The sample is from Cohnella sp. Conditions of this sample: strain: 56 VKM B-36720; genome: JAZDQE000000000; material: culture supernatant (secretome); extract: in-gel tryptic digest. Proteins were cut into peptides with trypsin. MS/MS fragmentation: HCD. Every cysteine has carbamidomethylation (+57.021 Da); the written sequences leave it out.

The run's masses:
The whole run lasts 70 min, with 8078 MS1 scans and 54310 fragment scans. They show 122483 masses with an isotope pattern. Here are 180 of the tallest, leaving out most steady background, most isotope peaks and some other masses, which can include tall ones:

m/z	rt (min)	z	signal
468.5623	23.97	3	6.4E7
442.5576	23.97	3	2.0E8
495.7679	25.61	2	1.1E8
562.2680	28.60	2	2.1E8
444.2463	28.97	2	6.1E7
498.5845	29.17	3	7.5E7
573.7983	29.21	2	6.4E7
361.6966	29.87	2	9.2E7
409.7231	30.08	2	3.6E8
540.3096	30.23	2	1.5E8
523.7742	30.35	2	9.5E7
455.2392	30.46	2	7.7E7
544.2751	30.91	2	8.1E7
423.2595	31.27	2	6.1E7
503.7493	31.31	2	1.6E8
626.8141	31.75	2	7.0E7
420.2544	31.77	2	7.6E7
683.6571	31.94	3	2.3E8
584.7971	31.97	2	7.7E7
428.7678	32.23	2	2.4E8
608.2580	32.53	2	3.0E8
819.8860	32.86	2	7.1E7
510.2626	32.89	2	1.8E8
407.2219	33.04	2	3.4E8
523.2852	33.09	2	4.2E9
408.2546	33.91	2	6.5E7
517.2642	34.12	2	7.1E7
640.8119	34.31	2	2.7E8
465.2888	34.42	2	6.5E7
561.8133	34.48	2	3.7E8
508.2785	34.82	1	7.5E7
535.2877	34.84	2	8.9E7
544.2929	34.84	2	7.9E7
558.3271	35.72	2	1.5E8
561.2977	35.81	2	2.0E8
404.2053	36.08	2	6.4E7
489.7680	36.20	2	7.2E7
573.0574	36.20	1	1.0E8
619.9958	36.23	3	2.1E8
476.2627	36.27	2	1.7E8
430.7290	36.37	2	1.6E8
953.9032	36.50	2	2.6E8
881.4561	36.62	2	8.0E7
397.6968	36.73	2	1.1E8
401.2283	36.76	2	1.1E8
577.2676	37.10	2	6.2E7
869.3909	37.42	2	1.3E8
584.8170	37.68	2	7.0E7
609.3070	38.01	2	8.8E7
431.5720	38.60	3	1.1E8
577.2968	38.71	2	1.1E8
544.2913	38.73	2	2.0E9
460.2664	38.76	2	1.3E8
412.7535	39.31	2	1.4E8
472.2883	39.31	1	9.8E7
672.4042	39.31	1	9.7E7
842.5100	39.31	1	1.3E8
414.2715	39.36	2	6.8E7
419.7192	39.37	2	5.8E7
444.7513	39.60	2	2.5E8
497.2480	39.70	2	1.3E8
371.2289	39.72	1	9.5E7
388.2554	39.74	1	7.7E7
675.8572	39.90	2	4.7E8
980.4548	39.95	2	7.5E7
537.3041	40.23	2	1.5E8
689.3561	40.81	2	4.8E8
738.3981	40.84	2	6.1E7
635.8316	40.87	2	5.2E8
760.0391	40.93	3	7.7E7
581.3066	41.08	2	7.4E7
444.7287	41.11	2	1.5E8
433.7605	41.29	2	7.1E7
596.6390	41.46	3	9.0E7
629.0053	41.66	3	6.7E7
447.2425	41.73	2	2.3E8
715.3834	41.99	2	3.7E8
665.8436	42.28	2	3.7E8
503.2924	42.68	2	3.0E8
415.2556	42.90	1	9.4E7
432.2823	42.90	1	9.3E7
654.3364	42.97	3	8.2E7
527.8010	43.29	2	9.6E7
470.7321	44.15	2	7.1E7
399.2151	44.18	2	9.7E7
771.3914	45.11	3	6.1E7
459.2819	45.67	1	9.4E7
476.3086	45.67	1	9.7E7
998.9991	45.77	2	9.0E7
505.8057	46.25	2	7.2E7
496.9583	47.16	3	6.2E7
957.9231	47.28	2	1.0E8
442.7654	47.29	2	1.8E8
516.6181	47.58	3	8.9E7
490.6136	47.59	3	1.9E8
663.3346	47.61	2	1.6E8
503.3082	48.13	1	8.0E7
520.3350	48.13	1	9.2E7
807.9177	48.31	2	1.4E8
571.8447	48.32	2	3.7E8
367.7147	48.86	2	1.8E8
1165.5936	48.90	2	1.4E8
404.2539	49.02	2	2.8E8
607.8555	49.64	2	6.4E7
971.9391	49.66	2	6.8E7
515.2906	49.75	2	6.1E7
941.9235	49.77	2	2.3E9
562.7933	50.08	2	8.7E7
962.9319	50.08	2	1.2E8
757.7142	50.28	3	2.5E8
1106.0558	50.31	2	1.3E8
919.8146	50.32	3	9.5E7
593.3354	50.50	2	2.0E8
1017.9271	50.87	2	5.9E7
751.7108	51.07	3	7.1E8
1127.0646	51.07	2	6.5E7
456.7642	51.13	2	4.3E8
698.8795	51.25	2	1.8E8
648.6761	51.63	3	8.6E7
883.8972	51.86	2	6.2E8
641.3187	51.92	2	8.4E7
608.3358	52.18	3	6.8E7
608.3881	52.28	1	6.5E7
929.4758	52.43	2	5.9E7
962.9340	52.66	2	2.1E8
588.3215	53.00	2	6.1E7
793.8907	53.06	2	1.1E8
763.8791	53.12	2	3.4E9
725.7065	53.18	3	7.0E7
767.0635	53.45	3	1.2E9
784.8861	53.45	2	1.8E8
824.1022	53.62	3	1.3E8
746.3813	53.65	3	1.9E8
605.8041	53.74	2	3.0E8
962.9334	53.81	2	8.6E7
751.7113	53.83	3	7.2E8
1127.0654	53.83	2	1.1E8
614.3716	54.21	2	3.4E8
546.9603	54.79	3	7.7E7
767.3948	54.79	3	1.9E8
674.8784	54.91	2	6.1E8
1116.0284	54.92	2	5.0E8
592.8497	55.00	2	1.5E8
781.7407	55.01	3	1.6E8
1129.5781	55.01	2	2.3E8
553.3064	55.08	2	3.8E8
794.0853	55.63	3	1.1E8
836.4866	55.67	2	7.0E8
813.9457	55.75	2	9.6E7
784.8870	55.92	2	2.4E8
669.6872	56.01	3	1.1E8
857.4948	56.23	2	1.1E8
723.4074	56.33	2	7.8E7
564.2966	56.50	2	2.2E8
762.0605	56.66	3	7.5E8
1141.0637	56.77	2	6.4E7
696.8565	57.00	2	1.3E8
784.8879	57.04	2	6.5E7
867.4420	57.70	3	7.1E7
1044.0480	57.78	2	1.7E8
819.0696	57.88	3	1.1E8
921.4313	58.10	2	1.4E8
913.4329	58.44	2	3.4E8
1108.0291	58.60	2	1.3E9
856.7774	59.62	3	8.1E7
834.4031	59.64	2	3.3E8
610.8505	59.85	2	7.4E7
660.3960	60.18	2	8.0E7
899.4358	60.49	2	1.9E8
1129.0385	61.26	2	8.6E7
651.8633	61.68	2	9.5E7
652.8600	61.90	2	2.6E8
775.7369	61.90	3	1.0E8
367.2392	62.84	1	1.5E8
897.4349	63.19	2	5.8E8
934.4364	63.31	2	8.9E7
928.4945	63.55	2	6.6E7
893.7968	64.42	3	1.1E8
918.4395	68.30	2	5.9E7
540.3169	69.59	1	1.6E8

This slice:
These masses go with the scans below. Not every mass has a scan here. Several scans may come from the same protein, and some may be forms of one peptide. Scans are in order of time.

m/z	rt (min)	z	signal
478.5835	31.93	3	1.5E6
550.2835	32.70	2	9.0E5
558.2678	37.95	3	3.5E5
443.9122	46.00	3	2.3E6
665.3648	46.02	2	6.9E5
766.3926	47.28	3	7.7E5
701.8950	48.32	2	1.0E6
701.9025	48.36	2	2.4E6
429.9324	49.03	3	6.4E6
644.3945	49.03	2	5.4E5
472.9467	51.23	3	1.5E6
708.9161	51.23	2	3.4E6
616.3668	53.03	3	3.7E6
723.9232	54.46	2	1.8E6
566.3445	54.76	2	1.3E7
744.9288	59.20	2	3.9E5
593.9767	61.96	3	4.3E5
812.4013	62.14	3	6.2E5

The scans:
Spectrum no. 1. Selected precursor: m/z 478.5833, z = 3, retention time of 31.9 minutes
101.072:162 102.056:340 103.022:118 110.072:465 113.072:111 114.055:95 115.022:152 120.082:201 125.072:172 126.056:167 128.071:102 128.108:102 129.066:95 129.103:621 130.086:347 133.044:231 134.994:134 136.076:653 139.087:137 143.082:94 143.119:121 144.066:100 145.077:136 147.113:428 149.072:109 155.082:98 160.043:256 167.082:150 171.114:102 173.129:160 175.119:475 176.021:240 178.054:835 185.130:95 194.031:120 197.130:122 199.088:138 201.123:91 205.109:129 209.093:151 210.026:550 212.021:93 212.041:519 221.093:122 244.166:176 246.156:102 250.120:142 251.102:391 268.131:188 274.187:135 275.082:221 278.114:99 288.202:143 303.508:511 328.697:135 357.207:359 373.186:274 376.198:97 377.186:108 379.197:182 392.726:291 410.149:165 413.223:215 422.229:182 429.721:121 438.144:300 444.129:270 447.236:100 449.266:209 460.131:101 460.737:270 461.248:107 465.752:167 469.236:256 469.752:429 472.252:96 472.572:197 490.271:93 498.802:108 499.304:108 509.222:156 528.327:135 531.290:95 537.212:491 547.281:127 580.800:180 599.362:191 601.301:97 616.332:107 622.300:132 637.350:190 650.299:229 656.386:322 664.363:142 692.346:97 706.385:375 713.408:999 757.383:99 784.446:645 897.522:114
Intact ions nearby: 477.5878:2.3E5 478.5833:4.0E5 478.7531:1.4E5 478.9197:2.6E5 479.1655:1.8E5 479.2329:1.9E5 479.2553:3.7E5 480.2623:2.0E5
Putative peptide: CGGYVLAGGAQRPK [near certain, 99%]
Peak assignments: y1+ = 147.113, y2+ = 244.166, y4+ = 528.327, y5+ = 599.362, y6+ = 656.386, y6++ = 328.697, y7+ = 713.408, y7++ = 357.207, y8+ = 784.446, y8++ = 392.726, y9+ = 897.522, y9++ = 449.266, y10++ = 498.802, y13++ = 637.350, b3+ = 275.082, b4+ = 438.144, b5+ = 537.212, b6+ = 650.299, y1-H2O+ = 129.103, y1-NH3+ = 130.086, a1+ = 133.044, a4+ = 410.149, a5+ = 509.222, a6+ = 622.300, precursor-H2O+++ = 472.572, internal-GGY = 278.114, internal-GGYV = 377.186, internal-GAQR = 413.223, imm. Q = 101.072, imm. Y = 136.076, y10++ 13C = 499.304

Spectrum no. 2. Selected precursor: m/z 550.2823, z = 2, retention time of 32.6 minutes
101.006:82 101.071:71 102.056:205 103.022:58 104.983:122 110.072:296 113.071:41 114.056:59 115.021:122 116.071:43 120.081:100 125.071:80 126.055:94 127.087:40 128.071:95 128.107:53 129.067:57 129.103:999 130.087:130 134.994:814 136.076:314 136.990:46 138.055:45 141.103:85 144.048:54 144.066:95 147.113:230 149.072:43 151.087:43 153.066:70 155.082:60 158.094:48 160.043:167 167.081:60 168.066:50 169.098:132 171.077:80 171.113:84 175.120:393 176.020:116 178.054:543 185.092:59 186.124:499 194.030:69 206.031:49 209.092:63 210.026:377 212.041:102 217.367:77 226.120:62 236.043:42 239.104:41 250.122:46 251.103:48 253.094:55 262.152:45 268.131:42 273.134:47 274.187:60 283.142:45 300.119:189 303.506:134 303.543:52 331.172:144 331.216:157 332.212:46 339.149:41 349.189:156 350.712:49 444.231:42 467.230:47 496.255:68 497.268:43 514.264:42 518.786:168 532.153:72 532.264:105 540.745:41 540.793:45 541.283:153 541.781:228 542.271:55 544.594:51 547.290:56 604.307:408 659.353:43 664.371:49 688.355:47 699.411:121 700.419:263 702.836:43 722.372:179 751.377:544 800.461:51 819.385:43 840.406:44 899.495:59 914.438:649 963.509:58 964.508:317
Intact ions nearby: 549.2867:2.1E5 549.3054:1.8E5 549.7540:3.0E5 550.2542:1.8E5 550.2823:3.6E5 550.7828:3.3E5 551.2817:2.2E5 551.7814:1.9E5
Putative peptide: GKYFGTDGVR [near certain, 99%]
Peak assignments: y1+ = 175.120, y2+ = 274.187, y5+ = 547.290, y6+ = 604.307, y7+ = 751.377, y8+ = 914.438, b2+ = 186.124, b3+ = 349.189, b4+ = 496.255, y1-NH3+ = 158.094, b2-NH3+ = 169.098, precursor-H2O++ = 541.283, imm. F = 120.081, imm. Y = 136.076

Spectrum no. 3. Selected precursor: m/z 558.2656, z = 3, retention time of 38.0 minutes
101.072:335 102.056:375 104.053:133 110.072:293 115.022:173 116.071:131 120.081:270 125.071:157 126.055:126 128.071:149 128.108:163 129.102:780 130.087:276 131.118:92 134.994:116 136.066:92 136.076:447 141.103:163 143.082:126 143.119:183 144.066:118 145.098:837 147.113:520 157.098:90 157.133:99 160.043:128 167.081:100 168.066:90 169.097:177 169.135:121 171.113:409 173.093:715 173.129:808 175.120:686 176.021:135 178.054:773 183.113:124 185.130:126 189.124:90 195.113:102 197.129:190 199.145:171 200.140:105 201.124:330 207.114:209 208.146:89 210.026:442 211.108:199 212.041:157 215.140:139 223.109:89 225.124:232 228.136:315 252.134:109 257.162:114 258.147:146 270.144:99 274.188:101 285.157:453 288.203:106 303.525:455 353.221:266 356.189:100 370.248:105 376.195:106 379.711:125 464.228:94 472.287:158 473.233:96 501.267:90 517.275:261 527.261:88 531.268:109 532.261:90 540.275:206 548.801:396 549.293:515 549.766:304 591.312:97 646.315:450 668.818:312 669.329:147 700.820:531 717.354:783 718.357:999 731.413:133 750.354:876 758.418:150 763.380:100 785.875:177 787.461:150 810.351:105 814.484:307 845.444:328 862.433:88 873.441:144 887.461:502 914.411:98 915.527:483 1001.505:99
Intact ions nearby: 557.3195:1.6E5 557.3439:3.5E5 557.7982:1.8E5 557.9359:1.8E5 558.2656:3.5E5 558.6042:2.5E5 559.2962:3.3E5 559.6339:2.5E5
Putative peptide: TAVGDRYVMEEM[Oxidation]VR picked at isotope +1 [likely, 65%]; or TAVGDRYVM[Oxidation]EEMVR picked at isotope +1 [long shot, 30%]
Peak assignments, assuming the first: y1+ = 175.120, y2+ = 274.188, y6+ = 810.351, y11++ = 700.820, y12++ = 750.354, y13++ = 785.875, b2+ = 173.093, b7+ = 763.380, b8+ = 862.433, y2-NH3+ = 257.162, y4-H2O+ = 532.261, y11-CH4SO++ = 668.818, y12-CH4SO++ = 718.357, a2+ = 145.098, imm. E = 102.056, imm. M = 104.053, imm. Y = 136.076

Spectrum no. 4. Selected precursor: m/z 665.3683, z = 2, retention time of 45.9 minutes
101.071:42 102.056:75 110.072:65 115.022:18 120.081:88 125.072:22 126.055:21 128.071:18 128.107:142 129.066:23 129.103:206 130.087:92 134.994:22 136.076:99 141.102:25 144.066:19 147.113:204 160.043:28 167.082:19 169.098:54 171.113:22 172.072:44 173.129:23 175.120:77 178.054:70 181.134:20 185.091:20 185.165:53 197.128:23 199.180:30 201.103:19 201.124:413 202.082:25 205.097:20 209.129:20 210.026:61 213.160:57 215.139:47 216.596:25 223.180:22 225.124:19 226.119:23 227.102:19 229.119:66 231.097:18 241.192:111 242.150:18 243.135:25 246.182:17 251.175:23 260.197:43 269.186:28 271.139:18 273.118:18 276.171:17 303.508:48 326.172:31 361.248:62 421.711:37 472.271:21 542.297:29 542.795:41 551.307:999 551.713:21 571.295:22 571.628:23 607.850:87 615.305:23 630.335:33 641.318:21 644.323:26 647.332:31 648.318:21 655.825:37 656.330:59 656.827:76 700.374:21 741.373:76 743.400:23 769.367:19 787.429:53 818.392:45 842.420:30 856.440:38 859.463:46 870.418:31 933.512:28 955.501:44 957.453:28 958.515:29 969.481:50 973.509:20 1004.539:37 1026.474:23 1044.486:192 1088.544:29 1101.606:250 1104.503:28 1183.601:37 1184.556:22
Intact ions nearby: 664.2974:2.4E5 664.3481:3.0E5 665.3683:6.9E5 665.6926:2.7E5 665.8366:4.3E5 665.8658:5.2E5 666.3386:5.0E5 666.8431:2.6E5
Putative peptide: DIPAFRPGDTLK [near certain, 99%]
Peak assignments: y1+ = 147.113, y2+ = 260.197, y3+ = 361.248, y8+ = 933.512, y10+ = 1101.606, y10++ = 551.307, y11++ = 607.850, b2+ = 229.119, b3+ = 326.172, b6+ = 700.374, b9+ = 969.481, b11+ = 1183.601, y1-H2O+ = 129.103, y1-NH3+ = 130.087, y10-H2O++ = 542.297, y10-NH3++ = 542.795, a2+ = 201.124, internal-PA-CO = 141.102, internal-PA = 169.098, internal-TL-H2O = 197.128, internal-TL = 215.139, imm. F = 120.081

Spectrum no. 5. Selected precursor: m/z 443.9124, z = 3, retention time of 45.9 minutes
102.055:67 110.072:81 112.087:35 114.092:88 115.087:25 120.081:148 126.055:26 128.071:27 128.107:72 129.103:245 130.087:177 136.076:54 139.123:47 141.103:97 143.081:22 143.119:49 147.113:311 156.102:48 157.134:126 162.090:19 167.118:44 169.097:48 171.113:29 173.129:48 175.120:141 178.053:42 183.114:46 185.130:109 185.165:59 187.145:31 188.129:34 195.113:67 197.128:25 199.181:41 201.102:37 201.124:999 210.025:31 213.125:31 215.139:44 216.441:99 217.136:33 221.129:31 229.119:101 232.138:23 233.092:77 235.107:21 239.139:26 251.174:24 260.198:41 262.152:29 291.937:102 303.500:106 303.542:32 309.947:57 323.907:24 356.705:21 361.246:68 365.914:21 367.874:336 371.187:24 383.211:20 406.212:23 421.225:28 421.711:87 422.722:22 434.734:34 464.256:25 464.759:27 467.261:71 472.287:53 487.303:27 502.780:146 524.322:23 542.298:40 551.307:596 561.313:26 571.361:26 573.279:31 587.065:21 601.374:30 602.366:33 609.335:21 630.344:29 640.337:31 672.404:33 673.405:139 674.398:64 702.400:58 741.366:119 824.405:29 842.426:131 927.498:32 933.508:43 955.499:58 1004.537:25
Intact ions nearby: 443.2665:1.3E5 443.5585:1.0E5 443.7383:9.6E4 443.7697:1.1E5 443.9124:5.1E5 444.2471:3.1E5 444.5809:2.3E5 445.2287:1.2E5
Same neutral mass as scan 4, in a different charge state and at about the same time. Shared peaks include that scan's b2+, y1+, y2+, y3+, y8+ and y10++.
Putative peptide: DIPAFRPGDTLK [near certain, 99%]
Peak assignments: y1+ = 147.113, y2+ = 260.198, y3+ = 361.246, y6+ = 630.344, y8+ = 933.508, y8++ = 467.261, y9++ = 502.780, y10++ = 551.307, y10+++ = 367.874, b2+ = 229.119, y1-H2O+ = 129.103, y1-NH3+ = 130.087, y10-H2O++ = 542.298, a2+ = 201.124, imm. R-NH3 = 112.087, imm. F = 120.081

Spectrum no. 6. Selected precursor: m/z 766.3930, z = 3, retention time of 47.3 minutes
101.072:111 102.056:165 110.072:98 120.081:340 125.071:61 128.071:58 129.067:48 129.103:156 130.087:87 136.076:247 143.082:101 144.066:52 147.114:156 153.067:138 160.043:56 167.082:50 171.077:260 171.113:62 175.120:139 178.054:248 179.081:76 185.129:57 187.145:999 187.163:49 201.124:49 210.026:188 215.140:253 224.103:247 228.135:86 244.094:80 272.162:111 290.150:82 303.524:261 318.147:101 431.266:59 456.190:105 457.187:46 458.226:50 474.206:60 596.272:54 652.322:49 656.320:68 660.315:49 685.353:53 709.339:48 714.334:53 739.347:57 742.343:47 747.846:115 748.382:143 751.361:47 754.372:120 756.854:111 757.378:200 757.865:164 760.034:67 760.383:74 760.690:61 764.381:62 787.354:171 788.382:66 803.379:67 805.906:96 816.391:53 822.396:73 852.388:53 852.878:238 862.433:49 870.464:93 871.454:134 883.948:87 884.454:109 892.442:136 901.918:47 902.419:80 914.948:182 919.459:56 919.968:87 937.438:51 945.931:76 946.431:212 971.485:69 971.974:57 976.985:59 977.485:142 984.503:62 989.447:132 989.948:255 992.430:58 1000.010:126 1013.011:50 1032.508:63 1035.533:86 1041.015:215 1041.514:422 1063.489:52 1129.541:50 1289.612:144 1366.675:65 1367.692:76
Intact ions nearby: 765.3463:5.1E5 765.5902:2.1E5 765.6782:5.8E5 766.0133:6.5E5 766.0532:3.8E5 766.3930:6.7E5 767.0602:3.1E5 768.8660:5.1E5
Putative peptide: TLGADAGVMISASHNPVQDNGIK picked at isotope +2 [near certain, 99%]
Peak assignments: y1+ = 147.114, y4+ = 431.266, y8+ = 870.464, y9+ = 984.503, y13+ = 1366.675, y15++ = 805.906, y17++ = 883.948, y18++ = 919.459, y19++ = 976.985, y21++ = 1041.015, b2+ = 215.140, b3+ = 272.162, b5+ = 458.226, b8+ = 685.353, b9+ = 816.391, b14++ = 656.320, b20++ = 989.948, y1-H2O+ = 129.103, y1-NH3+ = 130.087, y21-NH3++ = 1032.508, a2+ = 187.145, precursor-NH3+++ = 760.034, internal-AGV = 228.135, internal-GAD = 244.094, imm. Q = 101.072, imm. H = 110.072, y17++ 13C = 884.454, y18++ 13C = 919.968, y19++ 13C = 977.485, y21++ 13C = 1041.514

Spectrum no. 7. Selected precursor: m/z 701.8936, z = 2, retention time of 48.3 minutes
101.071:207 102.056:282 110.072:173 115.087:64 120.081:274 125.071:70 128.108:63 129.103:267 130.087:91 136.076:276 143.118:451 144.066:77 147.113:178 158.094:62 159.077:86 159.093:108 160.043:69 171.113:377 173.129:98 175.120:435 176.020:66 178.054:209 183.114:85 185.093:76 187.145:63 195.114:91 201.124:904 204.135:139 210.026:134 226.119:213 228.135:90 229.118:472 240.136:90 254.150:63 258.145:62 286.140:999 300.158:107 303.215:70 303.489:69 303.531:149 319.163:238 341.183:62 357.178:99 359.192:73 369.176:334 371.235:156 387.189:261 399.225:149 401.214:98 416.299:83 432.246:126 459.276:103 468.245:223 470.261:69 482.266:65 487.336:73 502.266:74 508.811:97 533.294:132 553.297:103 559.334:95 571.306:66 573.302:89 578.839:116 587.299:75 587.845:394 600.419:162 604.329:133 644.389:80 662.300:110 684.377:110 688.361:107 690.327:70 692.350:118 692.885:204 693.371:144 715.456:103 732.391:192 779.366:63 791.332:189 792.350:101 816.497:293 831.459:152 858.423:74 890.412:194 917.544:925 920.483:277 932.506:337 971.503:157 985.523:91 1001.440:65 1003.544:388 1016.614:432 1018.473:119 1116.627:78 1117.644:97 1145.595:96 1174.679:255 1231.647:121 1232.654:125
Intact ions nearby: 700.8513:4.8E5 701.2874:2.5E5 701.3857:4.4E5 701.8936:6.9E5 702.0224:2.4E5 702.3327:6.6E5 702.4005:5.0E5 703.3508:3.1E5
Putative peptide: DLGTVTTDLALKR [very likely, 90%]
Peak assignments: y1+ = 175.120, y2+ = 303.215, y3+ = 416.299, y4+ = 487.336, y5+ = 600.419, y7+ = 816.497, y8+ = 917.544, y8++ = 459.276, y9+ = 1016.614, y9++ = 508.811, y10++ = 559.334, y11+ = 1174.679, y11++ = 587.845, y12++ = 644.389, b2+ = 229.118, b3+ = 286.140, b4+ = 387.189, y1-NH3+ = 158.094, y11-H2O++ = 578.839, b4-H2O+ = 369.176, b5-H2O+ = 468.245, a2+ = 201.124, a3+ = 258.145, a4+ = 359.192, internal-LG-CO = 143.118, internal-GT = 159.077, internal-LG = 171.113, internal-DLA = 300.158
Likely interfering peptide: VDDEKVTALIQVECTPER (3+), giving y3+ = 401.214, y4+ = 502.266, b8+ = 858.423, y7+ = 890.412, b9+ = 971.503

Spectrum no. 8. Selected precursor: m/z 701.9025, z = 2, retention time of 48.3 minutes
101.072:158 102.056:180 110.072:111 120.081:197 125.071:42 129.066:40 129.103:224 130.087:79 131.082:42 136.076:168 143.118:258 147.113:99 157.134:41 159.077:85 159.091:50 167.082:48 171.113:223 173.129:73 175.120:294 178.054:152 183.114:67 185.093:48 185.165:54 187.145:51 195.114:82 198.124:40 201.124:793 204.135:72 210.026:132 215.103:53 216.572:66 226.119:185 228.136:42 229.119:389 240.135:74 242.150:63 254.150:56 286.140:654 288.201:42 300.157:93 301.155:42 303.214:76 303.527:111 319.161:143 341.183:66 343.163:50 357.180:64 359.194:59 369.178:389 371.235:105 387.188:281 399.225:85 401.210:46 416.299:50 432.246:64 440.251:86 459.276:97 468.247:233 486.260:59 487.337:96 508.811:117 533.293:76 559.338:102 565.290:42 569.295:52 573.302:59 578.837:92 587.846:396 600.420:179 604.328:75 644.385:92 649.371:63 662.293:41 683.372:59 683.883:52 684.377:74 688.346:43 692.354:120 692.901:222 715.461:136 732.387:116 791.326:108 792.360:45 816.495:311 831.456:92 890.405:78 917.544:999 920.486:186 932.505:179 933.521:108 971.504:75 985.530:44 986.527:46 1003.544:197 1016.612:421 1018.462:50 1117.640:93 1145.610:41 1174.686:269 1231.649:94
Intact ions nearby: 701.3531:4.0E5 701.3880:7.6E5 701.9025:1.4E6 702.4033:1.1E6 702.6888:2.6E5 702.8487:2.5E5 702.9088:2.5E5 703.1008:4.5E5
Same precursor as scan 7 and at about the same time. The peaks in common include scan 7's y8+, y8++, y9+, y9++, y10++, y11+, y11++ and y12++.
Putative peptide: DLGTVTTDLALKR [near certain, 99%]
Peak assignments: y1+ = 175.120, y2+ = 303.214, y3+ = 416.299, y4+ = 487.337, y5+ = 600.420, y7+ = 816.495, y8+ = 917.544, y8++ = 459.276, y9+ = 1016.612, y9++ = 508.811, y10++ = 559.338, y11+ = 1174.686, y11++ = 587.846, y12++ = 644.385, b2+ = 229.119, b3+ = 286.140, b4+ = 387.188, b5+ = 486.260, b7+ = 688.346, y11-H2O++ = 578.837, b4-H2O+ = 369.178, b5-H2O+ = 468.247, b6-H2O+ = 569.295, a2+ = 201.124, a4+ = 359.194, precursor-H2O++ = 692.901, internal-GT-CO = 131.082, internal-LG-CO = 143.118, internal-GT = 159.077, internal-LG = 171.113, internal-DLA = 300.157
Likely interfering peptide: VDDEKVTALIQVECTPER (3+), giving b2+ = 215.103, y5+ = 662.293, y7+ = 890.405, b9+ = 971.504, y8+ = 1018.462

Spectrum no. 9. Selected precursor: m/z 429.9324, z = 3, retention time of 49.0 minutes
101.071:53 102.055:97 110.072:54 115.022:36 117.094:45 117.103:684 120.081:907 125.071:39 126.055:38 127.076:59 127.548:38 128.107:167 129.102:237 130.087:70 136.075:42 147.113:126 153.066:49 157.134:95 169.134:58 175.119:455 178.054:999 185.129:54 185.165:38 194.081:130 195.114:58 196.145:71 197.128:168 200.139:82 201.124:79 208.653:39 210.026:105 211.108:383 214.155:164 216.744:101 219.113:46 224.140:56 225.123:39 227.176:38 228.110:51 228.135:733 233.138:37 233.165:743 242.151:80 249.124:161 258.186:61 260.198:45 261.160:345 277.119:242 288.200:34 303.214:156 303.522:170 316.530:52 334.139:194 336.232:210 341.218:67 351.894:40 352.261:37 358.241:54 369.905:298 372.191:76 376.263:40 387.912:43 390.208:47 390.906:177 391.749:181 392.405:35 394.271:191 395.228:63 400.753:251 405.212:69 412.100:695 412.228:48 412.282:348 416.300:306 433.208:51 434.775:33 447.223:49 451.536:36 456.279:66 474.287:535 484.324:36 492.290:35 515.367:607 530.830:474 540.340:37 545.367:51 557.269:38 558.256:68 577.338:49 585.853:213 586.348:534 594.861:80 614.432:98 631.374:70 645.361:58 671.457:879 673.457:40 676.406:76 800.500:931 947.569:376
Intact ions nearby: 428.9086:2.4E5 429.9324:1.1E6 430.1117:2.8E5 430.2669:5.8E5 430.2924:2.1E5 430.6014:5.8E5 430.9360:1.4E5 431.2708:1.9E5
Putative peptide: VQLFEGVVIKR [near certain, 99%]
Peak assignments: y1+ = 175.119, y2+ = 303.214, y3+ = 416.300, y3++ = 208.653, y4+ = 515.367, y4++ = 258.186, y5+ = 614.432, y6+ = 671.457, y6++ = 336.232, y7+ = 800.500, y7++ = 400.753, y8+ = 947.569, y8++ = 474.287, y8+++ = 316.530, y9++ = 530.830, y10++ = 594.861, b2+ = 228.135, b3+ = 341.218, y7-H2O++ = 391.749, y10-H2O++ = 585.853, y10-NH3++ = 586.348, b2-NH3+ = 211.108, a2+ = 200.139, internal-QL-CO = 214.155, internal-LF-CO = 233.165, internal-QL = 242.151, internal-FE-CO = 249.124, internal-LF = 261.160, internal-FE = 277.119, internal-FEG = 334.139, internal-FEGV = 433.208, internal-LFEG = 447.223, imm. Q = 101.071, imm. E = 102.055, imm. F = 120.081

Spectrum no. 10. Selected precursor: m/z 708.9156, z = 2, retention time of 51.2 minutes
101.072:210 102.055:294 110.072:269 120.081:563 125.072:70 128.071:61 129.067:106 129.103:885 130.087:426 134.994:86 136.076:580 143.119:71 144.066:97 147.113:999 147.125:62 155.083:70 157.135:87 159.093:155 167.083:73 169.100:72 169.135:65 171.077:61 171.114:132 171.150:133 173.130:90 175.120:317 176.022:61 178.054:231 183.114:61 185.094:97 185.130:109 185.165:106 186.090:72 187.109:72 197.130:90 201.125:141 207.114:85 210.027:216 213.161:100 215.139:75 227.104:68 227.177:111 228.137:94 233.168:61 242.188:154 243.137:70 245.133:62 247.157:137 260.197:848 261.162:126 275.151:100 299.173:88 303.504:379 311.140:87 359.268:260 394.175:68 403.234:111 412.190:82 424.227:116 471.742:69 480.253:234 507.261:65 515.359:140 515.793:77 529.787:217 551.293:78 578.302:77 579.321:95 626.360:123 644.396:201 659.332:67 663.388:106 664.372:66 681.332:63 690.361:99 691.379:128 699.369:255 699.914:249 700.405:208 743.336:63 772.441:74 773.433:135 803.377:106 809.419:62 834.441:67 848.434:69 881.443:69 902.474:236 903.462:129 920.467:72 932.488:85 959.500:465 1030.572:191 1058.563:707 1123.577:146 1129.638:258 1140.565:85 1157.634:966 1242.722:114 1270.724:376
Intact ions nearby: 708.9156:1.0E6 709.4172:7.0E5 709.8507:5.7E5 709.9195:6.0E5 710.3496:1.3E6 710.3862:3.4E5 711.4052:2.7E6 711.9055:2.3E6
Putative peptide: ERVQLFEGVVIK [very likely, 85%]; or REVQLFEGVVIK [long shot, 10%]
Peak assignments, assuming the first: y1+ = 147.113, y2+ = 260.197, y3+ = 359.268, y5+ = 515.359, y6+ = 644.396, b5+ = 626.360, b6+ = 773.433, b7+ = 902.474, b8+ = 959.500, b8++ = 480.253, b9+ = 1058.563, b9++ = 529.787, b10+ = 1157.634, b10++ = 579.321, b11+ = 1270.724, y1-H2O+ = 129.103, y1-NH3+ = 130.087, y2-H2O+ = 242.188, b8-NH3++ = 471.742, a1+ = 102.055, a9+ = 1030.572, a10+ = 1129.638, a11+ = 1242.722, precursor-H2O++ = 699.914, precursor-NH3++ = 700.405, internal-VI-CO = 185.165, internal-VI = 213.161, internal-VQ = 228.137, internal-LF = 261.162, imm. Q = 101.072, imm. F = 120.081

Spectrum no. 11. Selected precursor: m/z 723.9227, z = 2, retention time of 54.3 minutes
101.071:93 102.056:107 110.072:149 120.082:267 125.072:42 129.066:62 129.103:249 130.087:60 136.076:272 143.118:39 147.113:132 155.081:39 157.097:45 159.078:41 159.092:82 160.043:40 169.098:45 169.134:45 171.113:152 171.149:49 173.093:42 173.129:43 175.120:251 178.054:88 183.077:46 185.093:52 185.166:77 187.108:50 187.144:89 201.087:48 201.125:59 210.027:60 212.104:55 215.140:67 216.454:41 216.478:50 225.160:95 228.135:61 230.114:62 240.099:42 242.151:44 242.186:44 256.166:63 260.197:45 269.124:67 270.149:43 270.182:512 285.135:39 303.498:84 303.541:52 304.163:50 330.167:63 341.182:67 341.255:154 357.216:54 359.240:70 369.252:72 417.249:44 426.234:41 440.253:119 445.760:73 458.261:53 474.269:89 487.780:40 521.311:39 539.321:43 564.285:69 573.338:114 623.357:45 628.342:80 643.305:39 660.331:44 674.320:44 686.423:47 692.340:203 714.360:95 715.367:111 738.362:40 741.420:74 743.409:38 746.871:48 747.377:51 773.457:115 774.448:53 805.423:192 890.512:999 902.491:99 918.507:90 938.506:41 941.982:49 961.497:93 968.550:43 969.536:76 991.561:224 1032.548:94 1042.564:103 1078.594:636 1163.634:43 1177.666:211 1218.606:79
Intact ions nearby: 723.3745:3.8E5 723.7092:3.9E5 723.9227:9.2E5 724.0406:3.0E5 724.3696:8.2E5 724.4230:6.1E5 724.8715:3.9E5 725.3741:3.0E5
Putative peptide: LGVVSTPAVAYLTR [near certain, 99%]
Peak assignments: y1+ = 175.120, y5+ = 623.357, y8+ = 890.512, y8++ = 445.760, y9+ = 991.561, y10+ = 1078.594, y11+ = 1177.666, b2+ = 171.113, b3+ = 270.182, b4+ = 369.252, b6-H2O+ = 539.321, a2+ = 143.118, a3+ = 242.186, a4+ = 341.255, internal-AVA = 242.151, internal-GVV = 256.166, imm. Y = 136.076

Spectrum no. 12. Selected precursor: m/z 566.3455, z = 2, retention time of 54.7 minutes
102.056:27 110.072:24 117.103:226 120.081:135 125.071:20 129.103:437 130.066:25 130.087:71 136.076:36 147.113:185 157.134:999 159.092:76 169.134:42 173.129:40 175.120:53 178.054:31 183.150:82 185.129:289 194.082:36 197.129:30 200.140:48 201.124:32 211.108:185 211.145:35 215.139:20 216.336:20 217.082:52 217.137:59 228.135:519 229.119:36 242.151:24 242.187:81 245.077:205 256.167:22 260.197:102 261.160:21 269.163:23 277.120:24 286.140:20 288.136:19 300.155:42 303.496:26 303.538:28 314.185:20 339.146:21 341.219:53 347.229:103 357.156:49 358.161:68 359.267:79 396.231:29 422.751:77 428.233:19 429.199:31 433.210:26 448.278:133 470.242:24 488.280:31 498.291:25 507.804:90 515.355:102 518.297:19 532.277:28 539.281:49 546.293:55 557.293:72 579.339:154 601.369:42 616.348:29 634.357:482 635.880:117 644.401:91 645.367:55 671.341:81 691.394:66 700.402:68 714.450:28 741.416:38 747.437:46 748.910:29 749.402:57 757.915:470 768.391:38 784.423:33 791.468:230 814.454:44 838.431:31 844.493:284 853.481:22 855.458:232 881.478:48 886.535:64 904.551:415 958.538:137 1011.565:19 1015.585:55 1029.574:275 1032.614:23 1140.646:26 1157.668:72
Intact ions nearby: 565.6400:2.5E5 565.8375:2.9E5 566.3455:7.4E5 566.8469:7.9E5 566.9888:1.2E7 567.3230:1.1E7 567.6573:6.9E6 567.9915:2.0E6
Relative to scan 9, this peptide measures about 156.10 Da lighter. The peaks in common include scan 9's b2+ and b3+. Moved by the same mass: scan 9's y2+ to 147.113 (y1+ here), y3+ to 260.197 (y2+ here), y4+ to 359.267 (y3+ here), y6+ to 515.355 (y5+ here), y7+ to 644.401 (y6+ here).
Putative peptide: VQLFEGVVIK [near certain, 99%]
Peak assignments: y1+ = 147.113, y2+ = 260.197, y3+ = 359.267, y5+ = 515.355, y6+ = 644.401, y7+ = 791.468, y8+ = 904.551, y9+ = 1032.614, b2+ = 228.135, b3+ = 341.219, y1-H2O+ = 129.103, y1-NH3+ = 130.087, y2-H2O+ = 242.187, y6-NH3++ = 314.185, y8-H2O+ = 886.535, y9-NH3+ = 1015.585, y9-H2O++ = 507.804, b2-NH3+ = 211.108, b8-NH3+ = 855.458, a2+ = 200.140, internal-GVV = 256.167, internal-EGV = 286.140, internal-FEGV = 433.210, imm. E = 102.056, imm. F = 120.081

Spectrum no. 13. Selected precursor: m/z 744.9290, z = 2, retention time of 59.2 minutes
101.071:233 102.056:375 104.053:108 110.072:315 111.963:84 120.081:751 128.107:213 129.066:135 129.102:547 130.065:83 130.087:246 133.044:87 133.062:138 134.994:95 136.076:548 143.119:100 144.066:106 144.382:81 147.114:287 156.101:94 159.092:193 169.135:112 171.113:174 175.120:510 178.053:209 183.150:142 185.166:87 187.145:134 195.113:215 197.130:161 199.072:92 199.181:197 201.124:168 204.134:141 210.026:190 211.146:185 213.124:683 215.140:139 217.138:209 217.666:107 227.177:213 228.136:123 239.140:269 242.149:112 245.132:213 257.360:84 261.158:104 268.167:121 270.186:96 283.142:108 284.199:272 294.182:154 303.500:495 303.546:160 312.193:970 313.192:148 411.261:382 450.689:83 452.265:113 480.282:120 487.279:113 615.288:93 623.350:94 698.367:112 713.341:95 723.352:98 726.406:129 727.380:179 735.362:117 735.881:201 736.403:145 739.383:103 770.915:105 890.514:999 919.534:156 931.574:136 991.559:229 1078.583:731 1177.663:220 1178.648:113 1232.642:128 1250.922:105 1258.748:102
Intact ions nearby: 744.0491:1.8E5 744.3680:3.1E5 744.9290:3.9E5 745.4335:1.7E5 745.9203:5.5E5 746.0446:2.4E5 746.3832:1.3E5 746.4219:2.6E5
Compared with scan 11, this peptide measures about 42.01 Da heavier. Shared peaks include that scan's y1+, y5+, y8+, y9+, y10+ and y11+. Shifted by that mass: scan 11's b2+ to 213.124, b3+ to 312.193, b4+ to 411.261.
Putative peptide: [Acetyl]-LGVVSTPAVAYLTR [very likely, 85%]
Peak assignments: y1+ = 175.120, y5+ = 623.350, y8+ = 890.514, y9+ = 991.559, y10+ = 1078.583, y11+ = 1177.663, b1+ = 156.101, b2+ = 213.124, b3+ = 312.193, b4+ = 411.261, y9-H2O++ = 487.279, b2-H2O+ = 195.113, b3-H2O+ = 294.182, b5-H2O+ = 480.282, b10-H2O+ = 919.534, a1+ = 128.107, a3+ = 284.199, precursor-NH3++ = 736.403, internal-AVA = 242.149, internal-PAV = 268.167, imm. Y = 136.076

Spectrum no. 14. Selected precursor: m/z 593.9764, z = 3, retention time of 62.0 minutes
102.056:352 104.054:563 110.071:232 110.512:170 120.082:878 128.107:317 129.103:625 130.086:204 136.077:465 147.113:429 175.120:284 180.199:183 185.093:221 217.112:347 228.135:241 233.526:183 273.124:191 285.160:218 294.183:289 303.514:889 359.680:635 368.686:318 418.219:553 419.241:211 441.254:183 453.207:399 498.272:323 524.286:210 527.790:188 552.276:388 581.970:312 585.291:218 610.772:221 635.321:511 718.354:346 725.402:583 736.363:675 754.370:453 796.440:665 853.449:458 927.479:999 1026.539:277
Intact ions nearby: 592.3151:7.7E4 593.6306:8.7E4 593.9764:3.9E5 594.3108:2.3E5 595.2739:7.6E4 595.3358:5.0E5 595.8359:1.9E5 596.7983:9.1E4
Putative peptide: HDTVVTTVMANIGFFK [near certain, 99%]
Peak assignments: y1+ = 147.113, y2+ = 294.183, y3+ = 441.254, y4+ = 498.272, y6+ = 725.402, y7+ = 796.440, y8+ = 927.479, y9+ = 1026.539, b4+ = 453.207, b5+ = 552.276, b7+ = 754.370, b8+ = 853.449, b11++ = 585.291, y1-H2O+ = 129.103, y1-NH3+ = 130.086, b6-H2O+ = 635.321, b7-H2O+ = 736.363, b7-H2O++ = 368.686, b8-H2O++ = 418.219, a5+ = 524.286, internal-NI = 228.135, imm. M = 104.054, imm. H = 110.071, imm. F = 120.082

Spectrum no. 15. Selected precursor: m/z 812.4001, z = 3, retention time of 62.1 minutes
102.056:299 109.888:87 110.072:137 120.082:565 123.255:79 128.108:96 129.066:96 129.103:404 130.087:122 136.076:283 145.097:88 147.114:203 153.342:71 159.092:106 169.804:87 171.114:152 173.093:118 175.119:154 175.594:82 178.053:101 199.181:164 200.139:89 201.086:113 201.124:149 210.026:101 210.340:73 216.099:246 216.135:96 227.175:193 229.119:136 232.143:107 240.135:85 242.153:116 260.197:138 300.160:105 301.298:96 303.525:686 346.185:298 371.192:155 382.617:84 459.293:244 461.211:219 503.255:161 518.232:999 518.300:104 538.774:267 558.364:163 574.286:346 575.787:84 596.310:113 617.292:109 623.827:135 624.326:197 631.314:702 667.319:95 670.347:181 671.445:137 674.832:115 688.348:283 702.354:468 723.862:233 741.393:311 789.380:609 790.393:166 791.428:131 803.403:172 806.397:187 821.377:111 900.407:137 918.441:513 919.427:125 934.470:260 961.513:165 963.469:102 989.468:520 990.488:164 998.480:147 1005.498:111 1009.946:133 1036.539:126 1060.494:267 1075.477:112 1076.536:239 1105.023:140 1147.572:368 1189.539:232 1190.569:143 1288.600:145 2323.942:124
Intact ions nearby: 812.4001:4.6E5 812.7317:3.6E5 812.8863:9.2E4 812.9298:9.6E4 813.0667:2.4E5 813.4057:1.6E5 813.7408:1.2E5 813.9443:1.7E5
Putative peptide: no reliable match

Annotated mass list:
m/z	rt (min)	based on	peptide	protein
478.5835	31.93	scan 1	CGGYVLAGGAQRPK	glmM
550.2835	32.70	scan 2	GKYFGTDGVR	glmM
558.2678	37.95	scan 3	TAVGDRYVMEEM[Oxidation]VR picked at isotope +1 (site uncertain)	glmM
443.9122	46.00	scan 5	DIPAFRPGDTLK	rplS
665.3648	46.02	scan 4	DIPAFRPGDTLK	rplS
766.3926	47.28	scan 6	TLGADAGVMISASHNPVQDNGIK picked at isotope +2	glmM
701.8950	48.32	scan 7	DLGTVTTDLALKR	glmM
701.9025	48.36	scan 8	DLGTVTTDLALKR	glmM
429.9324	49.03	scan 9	VQLFEGVVIKR	rplS
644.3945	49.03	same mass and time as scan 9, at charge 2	VQLFEGVVIKR	rplS
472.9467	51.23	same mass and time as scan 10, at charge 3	ERVQLFEGVVIK	rplS
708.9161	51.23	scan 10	ERVQLFEGVVIK	rplS
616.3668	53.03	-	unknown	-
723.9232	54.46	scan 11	LGVVSTPAVAYLTR	glmM
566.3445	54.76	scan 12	VQLFEGVVIK	rplS
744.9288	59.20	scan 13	[Acetyl]-LGVVSTPAVAYLTR	glmM
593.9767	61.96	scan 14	HDTVVTTVMANIGFFK	glmM
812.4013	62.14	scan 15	unknown	-

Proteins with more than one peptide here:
- Scans 1, 2, 3, 6, 7, 8, 11, 13 and 14: 7 peptides of Phosphoglucosamine mutase (glmM, A0ABT6T9H8, Cohnella hashimotonis). These scans cover residues 2-11, 29-42, 74-110, 145-157, 277-292 and 304-317 of its 446 residues.
- Scans 4, 5, 9, 10 and 12: 4 peptides of Large ribosomal subunit protein bL19 (rplS, A0ABT6THC1, Cohnella hashimotonis). These scans cover residues 15-26 and 37-49 of its 113 residues.